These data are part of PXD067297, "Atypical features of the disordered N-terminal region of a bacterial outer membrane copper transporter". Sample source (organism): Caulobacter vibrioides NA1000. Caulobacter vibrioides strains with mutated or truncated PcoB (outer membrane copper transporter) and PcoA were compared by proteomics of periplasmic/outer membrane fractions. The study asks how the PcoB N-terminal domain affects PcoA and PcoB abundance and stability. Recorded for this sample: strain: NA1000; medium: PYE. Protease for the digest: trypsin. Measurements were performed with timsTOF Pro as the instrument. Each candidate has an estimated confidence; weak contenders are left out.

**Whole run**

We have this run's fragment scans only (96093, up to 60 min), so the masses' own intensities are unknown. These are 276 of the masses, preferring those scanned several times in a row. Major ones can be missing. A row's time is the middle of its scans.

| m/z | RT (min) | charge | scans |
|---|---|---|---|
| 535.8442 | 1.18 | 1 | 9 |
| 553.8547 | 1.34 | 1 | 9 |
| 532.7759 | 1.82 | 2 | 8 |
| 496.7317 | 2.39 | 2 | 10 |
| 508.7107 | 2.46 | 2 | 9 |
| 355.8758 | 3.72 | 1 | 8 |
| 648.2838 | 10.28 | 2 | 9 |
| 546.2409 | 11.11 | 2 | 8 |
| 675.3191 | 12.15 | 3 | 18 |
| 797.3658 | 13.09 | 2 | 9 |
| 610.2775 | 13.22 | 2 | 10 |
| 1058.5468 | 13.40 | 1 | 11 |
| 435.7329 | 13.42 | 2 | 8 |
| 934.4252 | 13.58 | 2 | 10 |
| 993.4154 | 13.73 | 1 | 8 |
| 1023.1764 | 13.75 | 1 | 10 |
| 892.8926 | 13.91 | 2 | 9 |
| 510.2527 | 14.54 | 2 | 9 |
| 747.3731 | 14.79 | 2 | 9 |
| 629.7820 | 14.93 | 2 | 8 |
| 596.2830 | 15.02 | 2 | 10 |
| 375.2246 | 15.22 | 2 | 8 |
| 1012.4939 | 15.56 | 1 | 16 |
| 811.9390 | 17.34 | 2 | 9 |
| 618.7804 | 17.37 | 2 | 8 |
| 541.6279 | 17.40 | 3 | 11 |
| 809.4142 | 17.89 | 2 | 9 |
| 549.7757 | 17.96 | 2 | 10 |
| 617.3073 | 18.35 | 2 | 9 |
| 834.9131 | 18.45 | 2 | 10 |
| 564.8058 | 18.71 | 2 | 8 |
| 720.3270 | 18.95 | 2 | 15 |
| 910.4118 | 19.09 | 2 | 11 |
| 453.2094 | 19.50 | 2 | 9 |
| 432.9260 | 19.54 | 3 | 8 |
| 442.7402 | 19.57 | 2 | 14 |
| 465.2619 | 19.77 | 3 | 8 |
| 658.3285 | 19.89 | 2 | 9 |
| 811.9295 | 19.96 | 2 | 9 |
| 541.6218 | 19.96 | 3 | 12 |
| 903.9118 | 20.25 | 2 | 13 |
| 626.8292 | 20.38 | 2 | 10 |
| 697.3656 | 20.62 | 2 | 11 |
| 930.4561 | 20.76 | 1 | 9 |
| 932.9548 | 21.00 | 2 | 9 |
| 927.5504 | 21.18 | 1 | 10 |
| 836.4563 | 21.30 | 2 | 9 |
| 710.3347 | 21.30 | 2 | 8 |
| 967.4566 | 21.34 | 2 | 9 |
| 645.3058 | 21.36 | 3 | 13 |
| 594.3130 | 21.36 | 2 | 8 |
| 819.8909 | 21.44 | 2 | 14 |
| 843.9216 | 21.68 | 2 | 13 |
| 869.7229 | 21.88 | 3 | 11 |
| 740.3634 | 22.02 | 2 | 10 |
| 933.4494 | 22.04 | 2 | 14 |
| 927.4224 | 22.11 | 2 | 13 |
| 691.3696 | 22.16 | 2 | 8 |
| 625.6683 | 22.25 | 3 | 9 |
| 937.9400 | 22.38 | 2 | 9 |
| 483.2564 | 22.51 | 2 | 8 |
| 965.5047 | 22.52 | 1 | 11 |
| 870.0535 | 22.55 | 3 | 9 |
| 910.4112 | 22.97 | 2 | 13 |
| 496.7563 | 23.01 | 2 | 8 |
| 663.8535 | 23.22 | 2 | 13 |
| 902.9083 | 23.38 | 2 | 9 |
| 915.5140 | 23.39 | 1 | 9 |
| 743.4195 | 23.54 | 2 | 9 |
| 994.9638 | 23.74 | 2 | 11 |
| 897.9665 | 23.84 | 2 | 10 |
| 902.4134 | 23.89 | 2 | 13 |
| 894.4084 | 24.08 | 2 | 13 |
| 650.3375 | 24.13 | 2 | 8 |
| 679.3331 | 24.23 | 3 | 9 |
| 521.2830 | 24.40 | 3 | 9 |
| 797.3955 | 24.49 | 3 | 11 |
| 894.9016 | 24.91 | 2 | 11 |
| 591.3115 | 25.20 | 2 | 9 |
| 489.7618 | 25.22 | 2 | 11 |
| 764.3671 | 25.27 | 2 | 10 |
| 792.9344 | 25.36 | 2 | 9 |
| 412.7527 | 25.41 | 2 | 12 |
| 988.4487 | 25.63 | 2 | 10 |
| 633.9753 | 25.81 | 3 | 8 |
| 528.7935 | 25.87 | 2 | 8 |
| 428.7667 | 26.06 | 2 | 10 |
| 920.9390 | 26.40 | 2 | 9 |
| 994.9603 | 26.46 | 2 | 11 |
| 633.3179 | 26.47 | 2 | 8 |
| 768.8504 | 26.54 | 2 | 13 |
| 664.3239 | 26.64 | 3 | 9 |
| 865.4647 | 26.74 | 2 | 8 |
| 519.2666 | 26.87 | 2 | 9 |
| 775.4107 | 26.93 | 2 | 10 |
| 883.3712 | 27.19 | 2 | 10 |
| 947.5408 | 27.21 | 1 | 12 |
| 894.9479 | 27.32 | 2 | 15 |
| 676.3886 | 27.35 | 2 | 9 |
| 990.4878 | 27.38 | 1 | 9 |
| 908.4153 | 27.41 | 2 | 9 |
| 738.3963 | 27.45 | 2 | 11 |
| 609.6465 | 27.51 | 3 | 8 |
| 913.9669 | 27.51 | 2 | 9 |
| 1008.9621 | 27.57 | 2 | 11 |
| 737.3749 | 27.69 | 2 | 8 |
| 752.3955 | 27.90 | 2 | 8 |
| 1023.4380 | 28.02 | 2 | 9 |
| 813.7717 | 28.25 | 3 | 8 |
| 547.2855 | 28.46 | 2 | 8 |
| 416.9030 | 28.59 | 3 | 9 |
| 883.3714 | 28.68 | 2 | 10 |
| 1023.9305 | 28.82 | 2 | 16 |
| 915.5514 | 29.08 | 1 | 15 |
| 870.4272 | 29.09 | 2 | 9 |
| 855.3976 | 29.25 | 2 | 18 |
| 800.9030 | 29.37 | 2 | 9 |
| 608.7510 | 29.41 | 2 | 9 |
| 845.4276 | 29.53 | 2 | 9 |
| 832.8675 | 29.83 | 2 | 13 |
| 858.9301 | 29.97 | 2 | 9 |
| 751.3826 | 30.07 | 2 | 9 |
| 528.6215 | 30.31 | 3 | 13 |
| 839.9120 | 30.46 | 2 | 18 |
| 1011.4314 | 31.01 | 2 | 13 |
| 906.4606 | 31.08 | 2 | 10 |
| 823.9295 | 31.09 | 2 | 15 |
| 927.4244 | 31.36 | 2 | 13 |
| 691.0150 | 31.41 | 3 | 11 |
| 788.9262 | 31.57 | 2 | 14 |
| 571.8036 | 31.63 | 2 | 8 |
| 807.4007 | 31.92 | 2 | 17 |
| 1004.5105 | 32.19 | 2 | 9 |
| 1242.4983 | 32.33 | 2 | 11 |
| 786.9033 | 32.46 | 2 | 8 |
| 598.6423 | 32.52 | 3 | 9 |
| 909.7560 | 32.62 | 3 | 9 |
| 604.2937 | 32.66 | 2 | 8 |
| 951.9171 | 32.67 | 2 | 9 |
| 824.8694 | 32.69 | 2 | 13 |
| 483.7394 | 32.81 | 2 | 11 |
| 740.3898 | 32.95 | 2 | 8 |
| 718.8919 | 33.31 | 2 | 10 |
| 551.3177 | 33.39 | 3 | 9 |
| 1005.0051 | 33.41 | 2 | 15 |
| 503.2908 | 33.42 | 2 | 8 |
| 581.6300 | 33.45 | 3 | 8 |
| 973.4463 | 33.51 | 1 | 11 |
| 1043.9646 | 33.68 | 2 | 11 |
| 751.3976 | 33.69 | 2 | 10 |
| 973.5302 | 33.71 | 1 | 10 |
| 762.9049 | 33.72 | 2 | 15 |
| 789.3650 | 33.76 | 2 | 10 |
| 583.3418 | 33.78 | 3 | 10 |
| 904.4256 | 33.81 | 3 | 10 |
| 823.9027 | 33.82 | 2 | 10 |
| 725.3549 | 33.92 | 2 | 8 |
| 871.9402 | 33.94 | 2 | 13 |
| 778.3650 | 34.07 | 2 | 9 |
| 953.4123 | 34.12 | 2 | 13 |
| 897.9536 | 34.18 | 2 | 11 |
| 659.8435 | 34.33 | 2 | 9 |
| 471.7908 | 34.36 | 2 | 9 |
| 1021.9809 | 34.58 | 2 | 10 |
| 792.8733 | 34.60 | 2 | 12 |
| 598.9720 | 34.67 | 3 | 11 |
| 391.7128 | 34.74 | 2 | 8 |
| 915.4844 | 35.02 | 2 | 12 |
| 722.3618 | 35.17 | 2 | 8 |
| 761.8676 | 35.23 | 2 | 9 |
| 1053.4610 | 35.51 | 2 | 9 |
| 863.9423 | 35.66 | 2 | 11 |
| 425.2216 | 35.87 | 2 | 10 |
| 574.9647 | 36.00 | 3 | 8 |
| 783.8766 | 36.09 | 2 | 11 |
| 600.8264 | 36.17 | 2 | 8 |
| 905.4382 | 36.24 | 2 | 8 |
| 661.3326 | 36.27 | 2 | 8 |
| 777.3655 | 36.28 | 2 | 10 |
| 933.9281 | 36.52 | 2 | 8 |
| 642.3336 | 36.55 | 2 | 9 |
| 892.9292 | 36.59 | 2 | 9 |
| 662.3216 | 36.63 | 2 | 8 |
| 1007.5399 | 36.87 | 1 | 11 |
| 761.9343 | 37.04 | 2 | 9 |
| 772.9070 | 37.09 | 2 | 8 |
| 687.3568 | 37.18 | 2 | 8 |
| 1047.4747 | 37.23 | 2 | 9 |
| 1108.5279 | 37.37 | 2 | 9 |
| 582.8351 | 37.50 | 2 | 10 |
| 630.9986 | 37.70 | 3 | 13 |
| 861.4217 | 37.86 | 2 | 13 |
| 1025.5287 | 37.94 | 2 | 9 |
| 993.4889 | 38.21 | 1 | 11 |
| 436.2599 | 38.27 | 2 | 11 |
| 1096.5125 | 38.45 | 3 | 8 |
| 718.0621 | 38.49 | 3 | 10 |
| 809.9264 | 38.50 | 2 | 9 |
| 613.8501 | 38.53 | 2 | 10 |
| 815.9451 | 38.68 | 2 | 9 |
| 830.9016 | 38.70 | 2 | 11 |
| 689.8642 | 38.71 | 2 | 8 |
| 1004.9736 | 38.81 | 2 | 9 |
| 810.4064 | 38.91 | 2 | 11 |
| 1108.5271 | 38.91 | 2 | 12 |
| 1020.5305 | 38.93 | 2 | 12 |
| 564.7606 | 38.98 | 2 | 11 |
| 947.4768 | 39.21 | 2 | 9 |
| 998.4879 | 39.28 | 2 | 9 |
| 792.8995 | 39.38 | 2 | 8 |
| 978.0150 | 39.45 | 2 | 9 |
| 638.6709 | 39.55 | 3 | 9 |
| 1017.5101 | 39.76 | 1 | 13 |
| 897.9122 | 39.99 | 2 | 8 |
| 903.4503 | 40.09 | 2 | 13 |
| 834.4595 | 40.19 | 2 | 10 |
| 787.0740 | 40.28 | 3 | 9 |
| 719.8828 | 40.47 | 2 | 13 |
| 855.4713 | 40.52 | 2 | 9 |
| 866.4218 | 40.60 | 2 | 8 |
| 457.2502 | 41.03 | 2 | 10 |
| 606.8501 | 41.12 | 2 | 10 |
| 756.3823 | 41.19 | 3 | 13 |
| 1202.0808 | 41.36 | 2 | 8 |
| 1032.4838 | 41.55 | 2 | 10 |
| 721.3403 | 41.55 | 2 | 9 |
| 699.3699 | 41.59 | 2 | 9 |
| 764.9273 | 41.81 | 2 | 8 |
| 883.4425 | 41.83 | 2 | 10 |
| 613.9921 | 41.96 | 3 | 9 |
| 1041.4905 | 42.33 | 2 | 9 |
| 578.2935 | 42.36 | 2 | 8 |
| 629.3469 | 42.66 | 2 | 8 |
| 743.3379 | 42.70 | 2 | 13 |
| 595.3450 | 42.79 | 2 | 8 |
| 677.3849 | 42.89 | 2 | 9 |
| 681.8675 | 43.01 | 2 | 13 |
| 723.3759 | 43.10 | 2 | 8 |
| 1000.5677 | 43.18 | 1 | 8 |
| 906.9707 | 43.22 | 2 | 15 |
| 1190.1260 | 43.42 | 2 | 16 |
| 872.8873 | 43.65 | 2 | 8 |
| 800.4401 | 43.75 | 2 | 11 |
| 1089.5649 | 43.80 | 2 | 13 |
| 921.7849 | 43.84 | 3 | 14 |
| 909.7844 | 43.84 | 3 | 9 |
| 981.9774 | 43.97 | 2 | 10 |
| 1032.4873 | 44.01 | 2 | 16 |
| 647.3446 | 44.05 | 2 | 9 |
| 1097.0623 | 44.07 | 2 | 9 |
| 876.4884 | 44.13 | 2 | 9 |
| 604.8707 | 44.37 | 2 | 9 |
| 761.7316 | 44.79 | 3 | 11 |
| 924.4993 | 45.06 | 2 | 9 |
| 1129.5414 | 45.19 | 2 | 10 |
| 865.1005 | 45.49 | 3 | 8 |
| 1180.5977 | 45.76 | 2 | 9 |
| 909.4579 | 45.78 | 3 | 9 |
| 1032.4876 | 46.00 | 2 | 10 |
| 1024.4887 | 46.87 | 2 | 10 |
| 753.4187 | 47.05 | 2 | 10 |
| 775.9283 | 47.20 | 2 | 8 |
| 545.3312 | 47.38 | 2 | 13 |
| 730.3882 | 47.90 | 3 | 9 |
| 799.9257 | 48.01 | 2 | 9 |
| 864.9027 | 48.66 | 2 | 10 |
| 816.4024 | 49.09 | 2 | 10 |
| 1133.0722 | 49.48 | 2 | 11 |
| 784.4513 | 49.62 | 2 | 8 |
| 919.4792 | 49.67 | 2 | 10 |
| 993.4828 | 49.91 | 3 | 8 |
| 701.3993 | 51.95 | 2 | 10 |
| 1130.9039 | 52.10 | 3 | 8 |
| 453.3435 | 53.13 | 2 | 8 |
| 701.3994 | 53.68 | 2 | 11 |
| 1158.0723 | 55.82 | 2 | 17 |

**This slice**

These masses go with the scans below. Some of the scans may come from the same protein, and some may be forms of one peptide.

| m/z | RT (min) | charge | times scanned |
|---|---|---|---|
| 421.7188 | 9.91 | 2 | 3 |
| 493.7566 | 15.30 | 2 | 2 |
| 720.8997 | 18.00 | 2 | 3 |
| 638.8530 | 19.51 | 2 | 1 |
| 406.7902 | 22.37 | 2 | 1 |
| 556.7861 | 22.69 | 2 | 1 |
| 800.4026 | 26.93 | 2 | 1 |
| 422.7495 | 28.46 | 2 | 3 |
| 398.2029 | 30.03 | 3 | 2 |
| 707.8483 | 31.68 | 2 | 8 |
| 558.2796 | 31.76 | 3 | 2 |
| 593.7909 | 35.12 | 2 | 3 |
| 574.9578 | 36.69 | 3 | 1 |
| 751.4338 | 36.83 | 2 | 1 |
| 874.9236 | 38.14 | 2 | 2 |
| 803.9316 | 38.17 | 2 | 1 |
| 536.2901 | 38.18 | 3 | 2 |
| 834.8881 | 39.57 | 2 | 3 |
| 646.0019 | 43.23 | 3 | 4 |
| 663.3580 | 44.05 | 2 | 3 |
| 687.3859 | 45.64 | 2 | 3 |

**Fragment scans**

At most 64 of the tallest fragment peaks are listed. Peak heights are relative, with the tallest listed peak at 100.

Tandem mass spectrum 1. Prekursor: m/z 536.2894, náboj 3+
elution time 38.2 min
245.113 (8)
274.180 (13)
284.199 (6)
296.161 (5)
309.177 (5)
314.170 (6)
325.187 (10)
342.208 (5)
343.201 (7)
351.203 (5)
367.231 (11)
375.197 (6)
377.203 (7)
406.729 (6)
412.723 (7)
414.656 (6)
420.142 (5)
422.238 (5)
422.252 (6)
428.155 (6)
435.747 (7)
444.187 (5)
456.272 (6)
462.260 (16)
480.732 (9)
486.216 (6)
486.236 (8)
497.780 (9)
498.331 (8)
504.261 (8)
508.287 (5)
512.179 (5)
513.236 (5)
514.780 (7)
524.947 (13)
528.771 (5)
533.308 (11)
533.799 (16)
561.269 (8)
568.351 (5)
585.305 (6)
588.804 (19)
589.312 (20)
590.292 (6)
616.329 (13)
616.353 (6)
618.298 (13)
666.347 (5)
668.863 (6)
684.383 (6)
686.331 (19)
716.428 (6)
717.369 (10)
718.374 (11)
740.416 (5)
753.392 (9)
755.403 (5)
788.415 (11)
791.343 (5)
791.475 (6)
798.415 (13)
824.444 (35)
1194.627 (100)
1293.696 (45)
What each peak is:
284.199 → int(ALV)
296.161 → b3-H2O
314.170 → b3
375.197 → y3
377.203 → y6 2+
412.723 → y7 2+
462.260 → y8 2+
486.236 → y4-NH3
497.780 → y9 2+
588.804 → y11-H2O 2+
589.312 → y11-NH3 2+
616.353 → y5
666.347 → b7-H2O
753.392 → y6
824.444 → y7
1194.627 → y11
1293.696 → y12
Hits:
#1 EALVEAAVAHIQAER (99%)
Protein: AcrR-family transcriptional regulator (CCNA_03453, A0A0H3CD48)

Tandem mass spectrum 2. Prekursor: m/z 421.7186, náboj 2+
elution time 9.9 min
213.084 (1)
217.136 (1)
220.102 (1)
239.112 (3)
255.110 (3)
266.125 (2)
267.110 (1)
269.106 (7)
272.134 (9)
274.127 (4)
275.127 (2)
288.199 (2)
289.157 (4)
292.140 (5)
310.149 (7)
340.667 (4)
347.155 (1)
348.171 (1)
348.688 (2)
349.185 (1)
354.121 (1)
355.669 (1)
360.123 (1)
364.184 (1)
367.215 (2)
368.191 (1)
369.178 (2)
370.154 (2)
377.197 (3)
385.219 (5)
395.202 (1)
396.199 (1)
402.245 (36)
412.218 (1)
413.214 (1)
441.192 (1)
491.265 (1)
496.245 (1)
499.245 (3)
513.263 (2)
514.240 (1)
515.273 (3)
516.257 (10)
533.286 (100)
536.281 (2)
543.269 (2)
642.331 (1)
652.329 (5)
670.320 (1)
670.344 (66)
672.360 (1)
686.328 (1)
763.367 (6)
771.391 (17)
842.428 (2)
What each peak is:
239.112 → int(TH)
269.106 → int(HM)
272.134 → y2-NH3
292.140 → b3-H2O
310.149 → b3
370.154 → int(THM)
377.197 → y6-H2O 2+
385.219 → y3-NH3
402.245 → y3
441.192 → b4
515.273 → y4-H2O
516.257 → y4-NH3
533.286 → y4
670.344 → y5
771.391 → y6
842.428 → prec
Hits:
#1 ATHMLNR (99%)
Protein: AcrR-family transcriptional regulator (CCNA_03453, A0A0H3CD48)

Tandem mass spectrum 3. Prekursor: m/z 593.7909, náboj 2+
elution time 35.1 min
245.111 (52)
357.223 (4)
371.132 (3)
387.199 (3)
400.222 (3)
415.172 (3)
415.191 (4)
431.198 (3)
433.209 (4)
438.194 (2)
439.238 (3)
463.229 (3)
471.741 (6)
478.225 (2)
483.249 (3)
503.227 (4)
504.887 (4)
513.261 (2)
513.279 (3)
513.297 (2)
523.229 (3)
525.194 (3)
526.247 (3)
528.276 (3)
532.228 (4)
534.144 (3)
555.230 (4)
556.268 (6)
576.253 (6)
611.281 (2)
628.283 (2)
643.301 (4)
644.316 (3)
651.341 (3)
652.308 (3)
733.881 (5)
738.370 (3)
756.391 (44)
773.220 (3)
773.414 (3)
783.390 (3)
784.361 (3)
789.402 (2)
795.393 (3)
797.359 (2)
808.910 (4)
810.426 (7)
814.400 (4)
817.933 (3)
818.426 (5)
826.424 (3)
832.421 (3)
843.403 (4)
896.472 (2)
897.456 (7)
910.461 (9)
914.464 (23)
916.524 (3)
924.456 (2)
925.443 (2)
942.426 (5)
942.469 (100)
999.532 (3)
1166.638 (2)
What each peak is:
245.111 → y2
400.222 → b4
431.198 → y3
463.229 → b8-NH3 2+
471.741 → b8 2+
528.276 → b5
643.301 → b6
738.370 → b7-H2O
756.391 → b7
924.456 → b8-H2O
925.443 → b8-NH3
942.469 → b8
Hits:
#1 KGDVQDLWPE (99%)
Protein: AcrR-family transcriptional regulator (CCNA_03453, A0A0H3CD48)

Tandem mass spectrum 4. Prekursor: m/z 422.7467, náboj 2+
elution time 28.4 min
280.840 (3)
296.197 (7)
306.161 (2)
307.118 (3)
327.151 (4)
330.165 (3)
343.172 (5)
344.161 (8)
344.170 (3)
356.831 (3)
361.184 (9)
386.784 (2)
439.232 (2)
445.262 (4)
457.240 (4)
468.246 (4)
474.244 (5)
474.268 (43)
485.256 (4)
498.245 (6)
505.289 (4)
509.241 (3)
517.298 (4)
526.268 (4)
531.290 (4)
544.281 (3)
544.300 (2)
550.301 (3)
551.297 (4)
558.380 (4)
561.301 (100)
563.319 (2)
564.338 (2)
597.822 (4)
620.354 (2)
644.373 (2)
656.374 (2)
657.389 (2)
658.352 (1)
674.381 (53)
What each peak is:
330.165 → int(SIE)
343.172 → y3-H2O
344.161 → y3-NH3
361.184 → y3
457.240 → y4-NH3
474.268 → y4
544.281 → y5-NH3
561.301 → y5
656.374 → y6-H2O
674.381 → y6
Hits:
#1 GIISIEGR (99%)
Protein: Chemotaxis protein CheW (cheW, O87715)

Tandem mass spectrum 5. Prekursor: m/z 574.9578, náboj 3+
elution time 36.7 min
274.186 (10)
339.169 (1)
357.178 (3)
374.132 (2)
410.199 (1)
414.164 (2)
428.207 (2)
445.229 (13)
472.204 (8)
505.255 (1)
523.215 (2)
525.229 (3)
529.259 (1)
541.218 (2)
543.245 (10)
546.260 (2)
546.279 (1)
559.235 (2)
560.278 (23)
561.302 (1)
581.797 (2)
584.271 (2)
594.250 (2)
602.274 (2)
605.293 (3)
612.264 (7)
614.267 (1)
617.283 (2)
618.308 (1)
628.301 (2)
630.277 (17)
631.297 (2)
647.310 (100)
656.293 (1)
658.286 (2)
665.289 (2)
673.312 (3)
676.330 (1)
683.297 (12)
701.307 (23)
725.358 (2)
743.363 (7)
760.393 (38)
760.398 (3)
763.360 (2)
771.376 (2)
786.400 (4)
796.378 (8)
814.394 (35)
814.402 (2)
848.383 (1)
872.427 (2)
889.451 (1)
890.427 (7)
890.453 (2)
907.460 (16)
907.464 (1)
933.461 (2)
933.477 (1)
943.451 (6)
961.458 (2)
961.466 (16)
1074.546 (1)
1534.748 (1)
What each peak is: nothing assigned
Hits: not identified
Several fragments fit a peptide of similar m/z: APTSADSALFLSNGDVR (3+, m/z 574.29): y2 274.186, b4 357.178, y5 560.278, b7 630.277, y6 647.310, b8 701.307, y7 760.393, b9 814.394, y8 907.464, b10 961.466, b11 1074.546

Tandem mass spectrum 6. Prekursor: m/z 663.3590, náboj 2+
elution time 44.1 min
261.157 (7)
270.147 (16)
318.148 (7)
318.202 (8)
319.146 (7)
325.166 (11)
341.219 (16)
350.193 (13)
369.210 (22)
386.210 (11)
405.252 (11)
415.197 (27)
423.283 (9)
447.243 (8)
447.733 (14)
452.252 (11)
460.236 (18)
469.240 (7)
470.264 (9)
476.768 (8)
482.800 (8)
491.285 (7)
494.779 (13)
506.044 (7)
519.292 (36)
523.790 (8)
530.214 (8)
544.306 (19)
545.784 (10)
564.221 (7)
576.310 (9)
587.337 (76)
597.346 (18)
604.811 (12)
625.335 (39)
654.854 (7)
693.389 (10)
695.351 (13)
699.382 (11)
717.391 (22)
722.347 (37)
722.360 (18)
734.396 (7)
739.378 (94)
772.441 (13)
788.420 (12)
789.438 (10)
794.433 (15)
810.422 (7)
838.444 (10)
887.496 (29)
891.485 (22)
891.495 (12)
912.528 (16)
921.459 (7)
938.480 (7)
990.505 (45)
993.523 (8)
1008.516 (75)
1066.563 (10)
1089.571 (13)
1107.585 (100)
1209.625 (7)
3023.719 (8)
What each peak is:
270.147 → int(PTA)
318.148 → b3
318.202 → y3
369.210 → int(PTAV)
405.252 → int(PPPI)
415.197 → b4
470.264 → int(PTAVT)
519.292 → int(PPPIN)
587.337 → y6
625.335 → b6
722.347 → b7-NH3
739.378 → b7
990.505 → b10-H2O
1008.516 → b10
1089.571 → b11-H2O
1107.585 → b11
Hits:
#1 YGPPPINPTAVTV (99%)
Protein: Conserved membrane protein (CCNA_02866, A0A0H3CBQ5)

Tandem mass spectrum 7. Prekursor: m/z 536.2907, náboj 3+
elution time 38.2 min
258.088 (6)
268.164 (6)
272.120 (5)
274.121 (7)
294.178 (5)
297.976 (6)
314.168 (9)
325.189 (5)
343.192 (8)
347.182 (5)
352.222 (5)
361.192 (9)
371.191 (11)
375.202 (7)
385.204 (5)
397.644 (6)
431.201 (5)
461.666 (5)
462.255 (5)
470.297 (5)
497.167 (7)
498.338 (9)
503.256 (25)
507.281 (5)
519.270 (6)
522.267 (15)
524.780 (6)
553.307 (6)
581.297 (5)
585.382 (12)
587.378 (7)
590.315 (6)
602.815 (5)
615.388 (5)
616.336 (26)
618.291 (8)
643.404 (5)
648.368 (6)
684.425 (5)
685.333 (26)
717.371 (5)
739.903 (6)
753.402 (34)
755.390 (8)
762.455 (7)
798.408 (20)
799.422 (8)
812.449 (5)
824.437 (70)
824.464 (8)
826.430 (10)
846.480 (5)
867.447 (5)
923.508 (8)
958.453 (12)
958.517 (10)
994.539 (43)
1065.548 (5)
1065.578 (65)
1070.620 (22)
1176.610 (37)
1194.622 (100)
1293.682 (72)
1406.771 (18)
Same precursor as scan 1 and at about the same time. The peaks in common include that scan's b3, y3, y6, y7, y8 2+, y11 and y12.
What each peak is:
314.168 → b3
371.191 → int(VEAA)
375.202 → y3
462.255 → y8 2+
503.256 → y4
524.780 → y10-NH3 2+
616.336 → y5
753.402 → y6
824.437 → y7
923.508 → y8
994.539 → y9
1065.578 → y10
1176.610 → y11-H2O
1194.622 → y11
1293.682 → y12
1406.771 → y13
Hits:
#1 EALVEAAVAHIQAER (99%)
Protein: AcrR-family transcriptional regulator (CCNA_03453, A0A0H3CD48)

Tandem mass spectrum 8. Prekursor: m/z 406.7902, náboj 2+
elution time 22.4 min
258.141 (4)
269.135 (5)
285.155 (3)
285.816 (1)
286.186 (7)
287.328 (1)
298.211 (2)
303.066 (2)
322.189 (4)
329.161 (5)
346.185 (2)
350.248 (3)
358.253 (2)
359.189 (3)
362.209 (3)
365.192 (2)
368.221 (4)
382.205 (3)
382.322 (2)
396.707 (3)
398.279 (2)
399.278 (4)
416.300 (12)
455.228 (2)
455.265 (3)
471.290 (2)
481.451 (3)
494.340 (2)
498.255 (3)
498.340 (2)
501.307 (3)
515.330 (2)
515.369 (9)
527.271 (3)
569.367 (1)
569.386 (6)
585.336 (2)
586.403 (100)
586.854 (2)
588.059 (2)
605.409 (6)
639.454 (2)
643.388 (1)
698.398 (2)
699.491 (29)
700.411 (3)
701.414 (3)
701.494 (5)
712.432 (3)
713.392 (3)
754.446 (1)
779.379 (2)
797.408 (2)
What each peak is:
286.186 → y2-NH3
298.211 → b3
350.248 → y6 2+
398.279 → prec-NH3 2+
399.278 → y3-NH3
416.300 → y3
498.340 → y4-NH3
515.369 → y4
569.386 → y5-NH3
586.403 → y5
699.491 → y6
Hits:
#1 LLAVIKR (95%)
Protein: AcrR-family transcriptional regulator (CCNA_03453, A0A0H3CD48)

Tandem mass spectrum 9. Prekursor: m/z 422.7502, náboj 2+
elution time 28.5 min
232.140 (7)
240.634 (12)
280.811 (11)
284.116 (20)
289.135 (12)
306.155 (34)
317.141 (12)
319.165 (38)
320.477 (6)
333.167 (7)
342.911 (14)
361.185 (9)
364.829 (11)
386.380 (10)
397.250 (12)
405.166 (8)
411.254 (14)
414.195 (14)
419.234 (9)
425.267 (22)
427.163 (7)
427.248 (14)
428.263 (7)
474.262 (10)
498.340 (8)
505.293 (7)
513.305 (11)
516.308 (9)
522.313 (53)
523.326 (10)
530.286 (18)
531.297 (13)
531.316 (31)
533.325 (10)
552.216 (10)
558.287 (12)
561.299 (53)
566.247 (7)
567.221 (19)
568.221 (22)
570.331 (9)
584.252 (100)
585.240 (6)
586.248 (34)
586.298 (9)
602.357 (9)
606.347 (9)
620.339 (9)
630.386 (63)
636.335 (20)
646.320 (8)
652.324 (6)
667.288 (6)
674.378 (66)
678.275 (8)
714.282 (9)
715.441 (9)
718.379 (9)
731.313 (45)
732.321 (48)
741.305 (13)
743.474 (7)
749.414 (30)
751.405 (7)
Same precursor as scan 4 and at about the same time. The peaks in common include scan 4's y3, y4, y5 and y6.
What each peak is:
232.140 → y2
361.185 → y3
474.262 → y4
561.299 → y5
674.378 → y6
Hits:
#1 GIISIEGR (90%)
Protein: Chemotaxis protein CheW (cheW, O87715)

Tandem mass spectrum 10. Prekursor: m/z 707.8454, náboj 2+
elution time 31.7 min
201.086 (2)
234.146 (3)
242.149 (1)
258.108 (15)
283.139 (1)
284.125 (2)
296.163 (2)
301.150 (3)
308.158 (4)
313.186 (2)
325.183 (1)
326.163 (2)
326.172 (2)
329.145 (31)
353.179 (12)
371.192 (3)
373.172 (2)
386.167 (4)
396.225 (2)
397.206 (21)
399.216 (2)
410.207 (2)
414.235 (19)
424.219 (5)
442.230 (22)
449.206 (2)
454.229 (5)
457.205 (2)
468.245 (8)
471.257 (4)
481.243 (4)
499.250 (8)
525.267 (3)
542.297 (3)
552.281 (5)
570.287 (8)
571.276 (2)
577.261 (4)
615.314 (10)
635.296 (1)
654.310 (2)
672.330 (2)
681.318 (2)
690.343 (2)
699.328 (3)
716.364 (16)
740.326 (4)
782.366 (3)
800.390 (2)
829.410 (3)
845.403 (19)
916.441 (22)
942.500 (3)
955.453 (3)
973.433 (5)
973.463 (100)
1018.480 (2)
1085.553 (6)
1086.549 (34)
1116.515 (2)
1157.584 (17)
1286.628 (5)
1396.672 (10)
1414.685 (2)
What each peak is:
201.086 → int(AE)
234.146 → y2
242.149 → int(ALG)
258.108 → b3
301.150 → a4
313.186 → int(ALGA)
329.145 → b4
371.192 → int(EALG)
397.206 → y3
414.235 → a5
424.219 → b5-H2O
442.230 → b5
449.206 → int(AETF)
468.245 → y4
471.257 → a6
481.243 → b6-H2O
499.250 → b6
542.297 → a7
552.281 → b7-H2O
570.287 → b7
615.314 → y5
681.318 → b8-H2O
699.328 → b8
716.364 → y6
782.366 → b9-H2O
845.403 → y7
916.441 → y8
955.453 → y9-H2O
973.463 → y9
1018.480 → b11
1086.549 → y10
1157.584 → y11
1286.628 → y12
1414.685 → prec
Hits:
#1 GAEALGAETFAYSK (99%)
Protein: PHB granule-associated protein, phasin2 (CCNA_02242, A0A0H3CBK2)

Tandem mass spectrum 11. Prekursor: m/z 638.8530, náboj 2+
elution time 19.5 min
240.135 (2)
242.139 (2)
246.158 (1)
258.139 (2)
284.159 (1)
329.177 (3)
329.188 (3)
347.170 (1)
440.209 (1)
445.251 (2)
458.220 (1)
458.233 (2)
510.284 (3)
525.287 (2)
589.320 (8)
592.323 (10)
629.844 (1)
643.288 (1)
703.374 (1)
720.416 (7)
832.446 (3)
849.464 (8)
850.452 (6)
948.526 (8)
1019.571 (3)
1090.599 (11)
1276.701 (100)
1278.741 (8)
What each peak is:
240.135 → b3-H2O
246.158 → y2
329.177 → b4
347.170 → int(FQA)
445.251 → y4
510.284 → y9 2+
589.320 → y11 2+
592.323 → y5
629.844 → prec-H2O 2+
720.416 → y6
832.446 → b8
849.464 → y7
948.526 → y8
1019.571 → y9
1090.599 → y10
1276.701 → prec
Hits:
#1 VSAAVEKFQAAR (99%)
Protein: PHB granule-associated protein, phasin2 (CCNA_02242, A0A0H3CBK2)

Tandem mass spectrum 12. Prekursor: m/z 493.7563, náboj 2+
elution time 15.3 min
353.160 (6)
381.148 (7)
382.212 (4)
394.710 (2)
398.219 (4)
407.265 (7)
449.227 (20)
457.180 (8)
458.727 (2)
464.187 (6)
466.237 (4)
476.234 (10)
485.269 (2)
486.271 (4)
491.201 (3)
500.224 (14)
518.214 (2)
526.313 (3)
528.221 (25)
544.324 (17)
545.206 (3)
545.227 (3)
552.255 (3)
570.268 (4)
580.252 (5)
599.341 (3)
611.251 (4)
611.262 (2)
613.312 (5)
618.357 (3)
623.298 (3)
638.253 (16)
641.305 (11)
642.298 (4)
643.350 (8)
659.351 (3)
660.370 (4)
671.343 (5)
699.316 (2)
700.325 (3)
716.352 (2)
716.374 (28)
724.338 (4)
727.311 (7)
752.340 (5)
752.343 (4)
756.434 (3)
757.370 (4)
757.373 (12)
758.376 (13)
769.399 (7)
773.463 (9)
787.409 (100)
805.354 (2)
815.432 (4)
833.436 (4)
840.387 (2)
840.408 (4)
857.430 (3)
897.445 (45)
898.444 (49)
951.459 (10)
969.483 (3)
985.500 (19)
What each peak is:
398.219 → int(HFL)
407.265 → y3
449.227 → y8-H2O 2+
457.180 → int(GDHF)
526.313 → y4-H2O
544.324 → y4
552.255 → a6
580.252 → b6
659.351 → y5
699.316 → a7
716.374 → y6
727.311 → b7
769.399 → y7-H2O
787.409 → y7
840.408 → b8
898.444 → y8-NH3
Hits:
#1 AQAGDHFLK (99%)
Protein: AcrR-family transcriptional regulator (CCNA_03453, A0A0H3CD48)

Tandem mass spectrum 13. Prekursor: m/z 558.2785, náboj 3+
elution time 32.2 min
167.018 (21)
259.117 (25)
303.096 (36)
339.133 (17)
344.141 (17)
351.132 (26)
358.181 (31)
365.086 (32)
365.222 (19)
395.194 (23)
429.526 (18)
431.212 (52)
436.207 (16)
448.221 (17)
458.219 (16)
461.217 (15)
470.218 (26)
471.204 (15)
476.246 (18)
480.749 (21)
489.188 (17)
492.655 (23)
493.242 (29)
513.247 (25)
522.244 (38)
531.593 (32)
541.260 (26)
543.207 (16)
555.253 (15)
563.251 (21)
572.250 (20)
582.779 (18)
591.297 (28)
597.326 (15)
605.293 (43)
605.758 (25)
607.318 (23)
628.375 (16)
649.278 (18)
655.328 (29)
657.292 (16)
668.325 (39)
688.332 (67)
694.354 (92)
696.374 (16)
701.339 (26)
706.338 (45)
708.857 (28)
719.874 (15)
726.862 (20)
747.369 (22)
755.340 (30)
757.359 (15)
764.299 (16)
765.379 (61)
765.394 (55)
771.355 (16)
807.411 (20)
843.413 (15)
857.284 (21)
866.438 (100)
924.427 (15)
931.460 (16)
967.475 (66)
What each peak is:
365.222 → y3
431.212 → b4
461.217 → int(NQAF)
476.246 → y4-NH3
541.260 → b5-H2O
607.318 → y5
688.332 → b6-H2O
694.354 → y6
706.338 → b6
726.862 → y13-H2O 2+
747.369 → y7-H2O
765.394 → y7
866.438 → y8
967.475 → y9
Hits:
#1 TTVEQFTTASNQAFK (99%)
Protein: PHB granule-associated protein, phasin2 (CCNA_02242, A0A0H3CBK2)

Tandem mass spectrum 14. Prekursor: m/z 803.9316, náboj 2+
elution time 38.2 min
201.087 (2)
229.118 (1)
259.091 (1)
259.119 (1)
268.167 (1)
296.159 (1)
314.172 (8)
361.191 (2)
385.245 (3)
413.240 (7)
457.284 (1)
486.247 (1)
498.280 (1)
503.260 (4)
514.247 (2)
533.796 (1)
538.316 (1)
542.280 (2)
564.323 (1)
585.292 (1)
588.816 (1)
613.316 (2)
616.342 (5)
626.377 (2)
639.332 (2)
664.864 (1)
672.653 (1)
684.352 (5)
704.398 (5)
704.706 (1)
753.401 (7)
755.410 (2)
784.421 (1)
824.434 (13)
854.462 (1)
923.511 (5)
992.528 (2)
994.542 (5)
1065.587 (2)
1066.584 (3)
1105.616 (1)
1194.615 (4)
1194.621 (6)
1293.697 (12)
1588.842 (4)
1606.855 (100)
Same neutral mass as scan 7, in a different charge state and at about the same time. The peaks in common include that scan's y5, y6, y7, y8, y9, y10, y11 and y12.
What each peak is:
201.087 → b2
296.159 → b3-H2O
314.172 → b3
385.245 → a4
413.240 → b4
503.260 → y4
542.280 → b5
588.816 → y11-H2O 2+
613.316 → b6
616.342 → y5
684.352 → b7
753.401 → y6
824.434 → y7
854.462 → b9
923.511 → y8
994.542 → y9
1065.587 → y10
1194.621 → y11
1293.697 → y12
1606.855 → prec
Hits:
#1 EALVEAAVAHIQAER (99%)
Protein: AcrR-family transcriptional regulator (CCNA_03453, A0A0H3CD48)

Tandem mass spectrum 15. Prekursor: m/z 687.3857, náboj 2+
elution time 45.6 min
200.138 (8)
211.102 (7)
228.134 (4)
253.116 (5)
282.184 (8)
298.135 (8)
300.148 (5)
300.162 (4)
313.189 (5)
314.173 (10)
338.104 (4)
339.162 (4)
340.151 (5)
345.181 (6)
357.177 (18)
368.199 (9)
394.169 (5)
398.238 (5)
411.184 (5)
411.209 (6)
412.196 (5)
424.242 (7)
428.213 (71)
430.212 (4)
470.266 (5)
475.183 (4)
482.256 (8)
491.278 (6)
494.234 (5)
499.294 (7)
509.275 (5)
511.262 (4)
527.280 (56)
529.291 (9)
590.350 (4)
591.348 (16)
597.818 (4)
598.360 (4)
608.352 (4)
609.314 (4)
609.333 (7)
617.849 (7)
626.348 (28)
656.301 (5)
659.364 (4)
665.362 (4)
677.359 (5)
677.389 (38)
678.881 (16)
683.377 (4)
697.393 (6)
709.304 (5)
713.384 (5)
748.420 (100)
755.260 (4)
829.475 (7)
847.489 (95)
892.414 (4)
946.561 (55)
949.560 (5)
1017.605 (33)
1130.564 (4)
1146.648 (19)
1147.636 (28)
What each peak is:
200.138 → a2
228.134 → b2
314.173 → int(LEA)
339.162 → b3-H2O
340.151 → b3-NH3
357.177 → b3
411.184 → b4-NH3
424.242 → y9 2+
428.213 → b4
491.278 → y5
509.275 → b5-H2O
527.280 → b5
590.350 → y6
598.360 → a6
609.333 → b6-NH3
626.348 → b6
659.364 → y7-H2O
677.389 → y7
678.881 → prec-NH3 2+
697.393 → b7
748.420 → y8
829.475 → y9-H2O
847.489 → y9
946.561 → y10
1017.605 → y11
1146.648 → y12
Hits:
#1 NLEAVVASVTAATK (99%)
Protein: PHB granule-associated protein, phasin2 (CCNA_02242, A0A0H3CBK2)

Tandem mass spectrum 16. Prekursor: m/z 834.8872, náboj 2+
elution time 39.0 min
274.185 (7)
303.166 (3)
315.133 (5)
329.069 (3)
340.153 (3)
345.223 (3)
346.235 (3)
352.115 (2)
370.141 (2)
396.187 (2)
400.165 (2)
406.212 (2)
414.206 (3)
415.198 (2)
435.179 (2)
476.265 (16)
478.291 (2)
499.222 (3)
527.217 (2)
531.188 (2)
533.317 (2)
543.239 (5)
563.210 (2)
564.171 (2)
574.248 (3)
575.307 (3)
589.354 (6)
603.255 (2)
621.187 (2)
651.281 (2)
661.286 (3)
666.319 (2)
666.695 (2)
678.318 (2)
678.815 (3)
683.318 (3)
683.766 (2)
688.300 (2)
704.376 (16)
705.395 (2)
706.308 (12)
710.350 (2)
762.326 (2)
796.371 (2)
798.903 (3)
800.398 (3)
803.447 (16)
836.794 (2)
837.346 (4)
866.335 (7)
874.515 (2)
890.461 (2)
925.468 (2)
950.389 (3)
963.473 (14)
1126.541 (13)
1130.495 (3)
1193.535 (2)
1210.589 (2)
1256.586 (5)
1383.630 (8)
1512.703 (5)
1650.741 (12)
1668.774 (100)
What each peak is:
274.185 → y2
315.133 → int(GEQ)
345.223 → y3
396.187 → b4-H2O
414.206 → b4
476.265 → y4
543.239 → b5
589.354 → y5
683.318 → y11-H2O 2+
688.300 → b6-H2O
704.376 → y6
706.308 → b6
803.447 → y7
866.335 → b7
963.473 → y8
1126.541 → y9
1193.535 → b10
1383.630 → y11
1512.703 → y12
1668.774 → prec
Hits:
#1 VGEQEYC[Carbamidomethyl]VDIMAVR (99%)
Protein: Chemotaxis protein CheW (cheW, O87715)

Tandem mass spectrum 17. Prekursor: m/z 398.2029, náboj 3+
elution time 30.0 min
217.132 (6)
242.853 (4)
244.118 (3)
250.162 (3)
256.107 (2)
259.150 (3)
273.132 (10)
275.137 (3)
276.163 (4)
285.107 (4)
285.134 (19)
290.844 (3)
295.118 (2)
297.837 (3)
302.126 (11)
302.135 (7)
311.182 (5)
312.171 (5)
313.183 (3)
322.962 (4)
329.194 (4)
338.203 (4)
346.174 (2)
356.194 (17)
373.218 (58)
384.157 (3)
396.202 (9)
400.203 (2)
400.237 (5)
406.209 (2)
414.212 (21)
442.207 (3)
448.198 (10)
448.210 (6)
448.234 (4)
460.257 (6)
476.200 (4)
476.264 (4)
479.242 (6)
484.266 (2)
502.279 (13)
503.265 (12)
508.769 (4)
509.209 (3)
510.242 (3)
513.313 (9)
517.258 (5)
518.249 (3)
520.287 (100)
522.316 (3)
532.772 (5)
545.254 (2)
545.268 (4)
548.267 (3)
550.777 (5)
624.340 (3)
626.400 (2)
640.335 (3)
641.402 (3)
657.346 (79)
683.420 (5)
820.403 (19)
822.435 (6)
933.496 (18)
What each peak is:
276.163 → y2
285.134 → int(HF)
346.174 → int(FPT)
356.194 → y3-NH3
373.218 → y3
414.212 → int(LYH)
448.198 → int(YHF)
502.279 → y4-H2O
503.265 → y4-NH3
518.249 → b5-H2O
520.287 → y4
532.772 → y8 2+
545.254 → int(MLYH)
657.346 → y5
820.403 → y6
933.496 → y7
Hits:
#1 GAMLYHFPTR (99%)
Protein: AcrR-family transcriptional regulator (CCNA_03453, A0A0H3CD48)

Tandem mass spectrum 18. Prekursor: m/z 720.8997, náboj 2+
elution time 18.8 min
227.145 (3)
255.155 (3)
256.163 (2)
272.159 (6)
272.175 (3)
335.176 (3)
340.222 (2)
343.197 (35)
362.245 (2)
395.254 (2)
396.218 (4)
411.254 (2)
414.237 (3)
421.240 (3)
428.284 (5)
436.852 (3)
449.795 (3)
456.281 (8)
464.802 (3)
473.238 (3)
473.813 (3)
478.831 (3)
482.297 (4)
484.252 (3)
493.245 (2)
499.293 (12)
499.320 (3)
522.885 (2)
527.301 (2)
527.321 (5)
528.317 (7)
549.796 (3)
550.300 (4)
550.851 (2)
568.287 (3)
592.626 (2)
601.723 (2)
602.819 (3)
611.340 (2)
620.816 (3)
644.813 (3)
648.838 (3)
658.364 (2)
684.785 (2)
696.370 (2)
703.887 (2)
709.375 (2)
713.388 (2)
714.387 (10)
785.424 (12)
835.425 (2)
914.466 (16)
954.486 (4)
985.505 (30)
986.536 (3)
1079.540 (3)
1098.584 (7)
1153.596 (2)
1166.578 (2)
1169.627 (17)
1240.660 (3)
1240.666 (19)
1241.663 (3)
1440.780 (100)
What each peak is:
256.163 → int(LAA)
272.159 → b3
343.197 → b4
362.245 → y3
428.284 → a5
456.281 → b5
484.252 → y9-H2O 2+
499.293 → y4
499.320 → a6
527.321 → b6
549.796 → y10 2+
696.370 → y6-H2O
709.375 → b8-H2O
714.387 → y6
785.424 → y7
914.466 → y8
985.505 → y9
1079.540 → b11
1098.584 → y10
1166.578 → b12
1169.627 → y11
1240.666 → y12
1241.663 → y12 M+1
1440.780 → prec
Hits:
#1 SLAALAEANTHSKK (90%)
Protein: PHB granule-associated protein, phasin2 (CCNA_02242, A0A0H3CBK2)

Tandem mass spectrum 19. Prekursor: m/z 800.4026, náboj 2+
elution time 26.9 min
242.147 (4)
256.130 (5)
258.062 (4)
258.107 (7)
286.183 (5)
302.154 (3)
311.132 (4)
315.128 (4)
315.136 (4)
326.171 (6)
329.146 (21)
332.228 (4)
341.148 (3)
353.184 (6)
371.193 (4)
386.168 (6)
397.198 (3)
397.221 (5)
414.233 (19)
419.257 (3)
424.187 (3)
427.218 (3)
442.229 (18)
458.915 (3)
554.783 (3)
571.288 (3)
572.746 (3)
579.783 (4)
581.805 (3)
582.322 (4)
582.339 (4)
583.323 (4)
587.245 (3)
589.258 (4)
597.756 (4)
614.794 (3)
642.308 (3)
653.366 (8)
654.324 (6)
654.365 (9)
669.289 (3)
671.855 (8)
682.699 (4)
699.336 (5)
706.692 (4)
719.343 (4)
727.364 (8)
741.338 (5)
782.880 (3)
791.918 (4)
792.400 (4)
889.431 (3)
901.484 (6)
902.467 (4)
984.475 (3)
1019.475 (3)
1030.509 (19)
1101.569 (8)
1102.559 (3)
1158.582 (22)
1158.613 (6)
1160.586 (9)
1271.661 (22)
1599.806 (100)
Against scan 10, the neutral mass is about 185.11 Da heavier. The peaks in common include scan 10's b3, b4, b5 and b8. Moved by the same mass: scan 10's y2 to 419.257 (y3 here), y3 to 582.322 (y4 here), y4 to 653.366 (y5 here), y6 to 901.484 (y7 here), y7 to 1030.509 (y8 here).
What each peak is:
258.107 → b3
311.132 → b4-H2O
329.146 → b4
332.228 → y2
371.193 → int(EALG)
414.233 → a5
419.257 → y3
442.229 → b5
571.288 → y10-NH3 2+
579.783 → y10 2+
582.322 → y4
653.366 → y5
671.855 → y12 2+
699.336 → b8
727.364 → b14 2+
901.484 → y7
1030.509 → y8
1101.569 → y9
1158.582 → y10
1271.661 → y11
1599.806 → prec
Hits:
#1 GAEALGAETFAYSK[Carbamidomethyl]K (70%)
#2 GAEALGAETFAYSKK[Carbamidomethyl] (5%)
#3 anything else (25%)
Positional isomers that this scan does not fully resolve.
Protein: PHB granule-associated protein, phasin2 (CCNA_02242, A0A0H3CBK2), if the peptide is right

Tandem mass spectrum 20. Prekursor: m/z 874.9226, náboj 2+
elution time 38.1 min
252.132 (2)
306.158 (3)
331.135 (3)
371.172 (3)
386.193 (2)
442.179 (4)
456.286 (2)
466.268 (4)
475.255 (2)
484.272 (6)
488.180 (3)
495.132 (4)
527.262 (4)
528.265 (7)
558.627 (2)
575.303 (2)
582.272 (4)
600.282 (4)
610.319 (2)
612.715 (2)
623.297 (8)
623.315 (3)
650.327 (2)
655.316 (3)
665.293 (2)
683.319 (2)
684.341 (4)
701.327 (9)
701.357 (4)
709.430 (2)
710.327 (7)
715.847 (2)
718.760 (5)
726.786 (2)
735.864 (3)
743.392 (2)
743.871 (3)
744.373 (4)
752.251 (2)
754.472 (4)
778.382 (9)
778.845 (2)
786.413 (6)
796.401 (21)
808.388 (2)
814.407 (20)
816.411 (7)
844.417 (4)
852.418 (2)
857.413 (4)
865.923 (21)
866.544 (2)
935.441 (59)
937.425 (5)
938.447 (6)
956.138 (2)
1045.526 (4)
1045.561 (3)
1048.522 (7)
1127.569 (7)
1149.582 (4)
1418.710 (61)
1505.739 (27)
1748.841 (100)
What each peak is:
306.158 → y2
331.135 → b3
371.172 → int(WSP)
484.272 → int(PATTL)
582.272 → b6-H2O
600.282 → b6
623.297 → y5
683.319 → b7-H2O
701.327 → b7
710.327 → y6
744.373 → y14-H2O 2+
786.413 → a8
796.401 → b8-H2O
814.407 → b8
865.923 → prec-H2O 2+
935.441 → y8
1048.522 → y9
1149.582 → y10
1418.710 → y13
1505.739 → y14
1748.841 → prec
Hits:
#1 GWSPATTLPQSPGYMR (99%)
Protein: Chemotaxis protein CheW (cheW, O87715)

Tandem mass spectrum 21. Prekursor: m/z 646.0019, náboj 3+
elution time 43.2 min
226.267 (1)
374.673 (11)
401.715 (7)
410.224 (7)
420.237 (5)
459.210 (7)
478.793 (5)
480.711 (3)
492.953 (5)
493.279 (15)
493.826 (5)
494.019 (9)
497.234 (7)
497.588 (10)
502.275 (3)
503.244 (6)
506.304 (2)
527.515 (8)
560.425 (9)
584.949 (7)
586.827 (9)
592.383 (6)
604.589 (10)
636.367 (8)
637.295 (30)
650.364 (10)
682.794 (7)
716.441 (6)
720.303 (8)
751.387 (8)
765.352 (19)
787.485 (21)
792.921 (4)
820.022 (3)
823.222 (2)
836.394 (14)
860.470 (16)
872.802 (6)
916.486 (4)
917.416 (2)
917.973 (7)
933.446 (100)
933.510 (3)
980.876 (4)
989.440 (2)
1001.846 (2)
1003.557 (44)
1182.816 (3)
What each peak is:
374.673 → y6-NH3 2+
410.224 → b8 2+
493.279 → b10-H2O 2+
497.234 → int(PAQAE)
502.275 → b10 2+
637.295 → y5
650.364 → b13 2+
765.352 → y6
836.394 → y7
860.470 → y16 2+
917.973 → y17 2+
933.446 → y8
1003.557 → b10
Hits:
#1 TDPAIHALLAPAQAEFDR (90%)
Protein: AcrR-family transcriptional regulator (CCNA_03453, A0A0H3CD48)

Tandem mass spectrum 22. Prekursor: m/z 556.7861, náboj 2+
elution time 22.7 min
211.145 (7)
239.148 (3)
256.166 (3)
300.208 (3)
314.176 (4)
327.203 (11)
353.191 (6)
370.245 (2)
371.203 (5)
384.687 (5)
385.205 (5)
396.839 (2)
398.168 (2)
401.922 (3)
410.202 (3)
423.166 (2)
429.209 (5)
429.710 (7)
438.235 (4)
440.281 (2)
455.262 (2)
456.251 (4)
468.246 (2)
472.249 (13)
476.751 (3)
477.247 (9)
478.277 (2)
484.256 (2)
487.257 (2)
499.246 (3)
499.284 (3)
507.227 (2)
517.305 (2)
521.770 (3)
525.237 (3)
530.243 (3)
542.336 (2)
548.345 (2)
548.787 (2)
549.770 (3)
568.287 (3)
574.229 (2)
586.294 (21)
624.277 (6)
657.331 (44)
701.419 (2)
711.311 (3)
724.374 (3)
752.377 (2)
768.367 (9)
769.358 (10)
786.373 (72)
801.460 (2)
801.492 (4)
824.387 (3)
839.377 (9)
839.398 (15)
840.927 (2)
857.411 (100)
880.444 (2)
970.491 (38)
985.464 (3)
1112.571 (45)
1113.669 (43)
What each peak is:
256.166 → b3
327.203 → b4
353.191 → y3-H2O
371.203 → y3
384.687 → y7-H2O 2+
385.205 → int(ALAE)
429.209 → y8 2+
438.235 → b5-H2O
472.249 → y4
568.287 → y5-H2O
586.294 → y5
657.331 → y6
768.367 → y7-H2O
786.373 → y7
839.398 → y8-H2O
857.411 → y8
970.491 → y9
1112.571 → prec
Hits:
#1 AALAEANTHSK (99%)
Protein: PHB granule-associated protein, phasin2 (CCNA_02242, A0A0H3CBK2)

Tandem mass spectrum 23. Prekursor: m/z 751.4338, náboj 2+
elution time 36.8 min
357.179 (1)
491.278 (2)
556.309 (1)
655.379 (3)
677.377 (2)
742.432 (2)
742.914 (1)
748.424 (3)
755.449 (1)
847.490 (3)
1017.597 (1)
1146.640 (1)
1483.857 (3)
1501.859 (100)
Relative to scan 15, this peptide measures about 128.10 Da heavier. Recurring here: scan 15's y5, y7, y8, y9, y11 and y12. Moved by the same mass: that scan's b4 to 556.309 (b5 here), b5 to 655.379 (b6 here).
What each peak is:
491.278 → y5
556.309 → b5
655.379 → b6
677.377 → y7
742.432 → prec-H2O 2+
742.914 → prec-NH3 2+
748.424 → y8
847.490 → y9
1017.597 → y11
1146.640 → y12
1501.859 → prec
Hits:
#1 KNLEAVVASVTAATK (99%)
Protein: PHB granule-associated protein, phasin2 (CCNA_02242, A0A0H3CBK2)

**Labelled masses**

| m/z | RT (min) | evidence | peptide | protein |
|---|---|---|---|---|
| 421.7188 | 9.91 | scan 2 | ATHMLNR | AcrR-family transcriptional regulator (A0A0H3CD48) |
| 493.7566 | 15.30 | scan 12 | AQAGDHFLK | AcrR-family transcriptional regulator (A0A0H3CD48) |
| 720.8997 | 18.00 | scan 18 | SLAALAEANTHSKK | PHB granule-associated protein, phasin2 (A0A0H3CBK2) |
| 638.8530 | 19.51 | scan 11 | VSAAVEKFQAAR | PHB granule-associated protein, phasin2 (A0A0H3CBK2) |
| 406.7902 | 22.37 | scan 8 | LLAVIKR | AcrR-family transcriptional regulator (A0A0H3CD48) |
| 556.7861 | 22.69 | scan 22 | AALAEANTHSK | PHB granule-associated protein, phasin2 (A0A0H3CBK2) |
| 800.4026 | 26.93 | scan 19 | GAEALGAETFAYSK[Carbamidomethyl]K (uncertain) | PHB granule-associated protein, phasin2 (A0A0H3CBK2), if the peptide is right |
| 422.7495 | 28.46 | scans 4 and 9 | GIISIEGR | cheW |
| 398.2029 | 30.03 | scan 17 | GAMLYHFPTR | AcrR-family transcriptional regulator (A0A0H3CD48) |
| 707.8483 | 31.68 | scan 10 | GAEALGAETFAYSK | PHB granule-associated protein, phasin2 (A0A0H3CBK2) |
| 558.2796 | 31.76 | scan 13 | TTVEQFTTASNQAFK | PHB granule-associated protein, phasin2 (A0A0H3CBK2) |
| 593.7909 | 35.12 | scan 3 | KGDVQDLWPE | AcrR-family transcriptional regulator (A0A0H3CD48) |
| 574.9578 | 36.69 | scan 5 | not assigned | - |
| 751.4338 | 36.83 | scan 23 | KNLEAVVASVTAATK | PHB granule-associated protein, phasin2 (A0A0H3CBK2) |
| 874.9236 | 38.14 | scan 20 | GWSPATTLPQSPGYMR | cheW |
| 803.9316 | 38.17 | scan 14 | EALVEAAVAHIQAER | AcrR-family transcriptional regulator (A0A0H3CD48) |
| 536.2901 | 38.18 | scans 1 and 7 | EALVEAAVAHIQAER | AcrR-family transcriptional regulator (A0A0H3CD48) |
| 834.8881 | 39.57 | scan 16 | VGEQEYC[Carbamidomethyl]VDIMAVR | cheW |
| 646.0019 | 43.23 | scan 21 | TDPAIHALLAPAQAEFDR | AcrR-family transcriptional regulator (A0A0H3CD48) |
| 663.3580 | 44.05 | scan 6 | YGPPPINPTAVTV | Conserved membrane protein (A0A0H3CBQ5) |
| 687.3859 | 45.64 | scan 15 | NLEAVVASVTAATK | PHB granule-associated protein, phasin2 (A0A0H3CBK2) |

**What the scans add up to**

- Scans 1, 2, 3, 7, 8, 12, 14, 17 and 21: 7 peptides of AcrR-family transcriptional regulator (CCNA_03453, A0A0H3CD48). These scans cover residues 50-74, 120-146 and 186-209 of its 209 residues.
- Scans 4, 9, 16 and 20: 3 peptides of Chemotaxis protein CheW (cheW, O87715). These scans cover residues 20-33, 37-52 and 129-136 of its 155 residues.
- Scans 10, 11, 13, 15, 18, 22 and 23: 7 peptides of PHB granule-associated protein, phasin2 (CCNA_02242, A0A0H3CBK2). These scans cover residues 9-23, 29-70 and 133-144 of its 144 residues. Scan 19 may belong here too.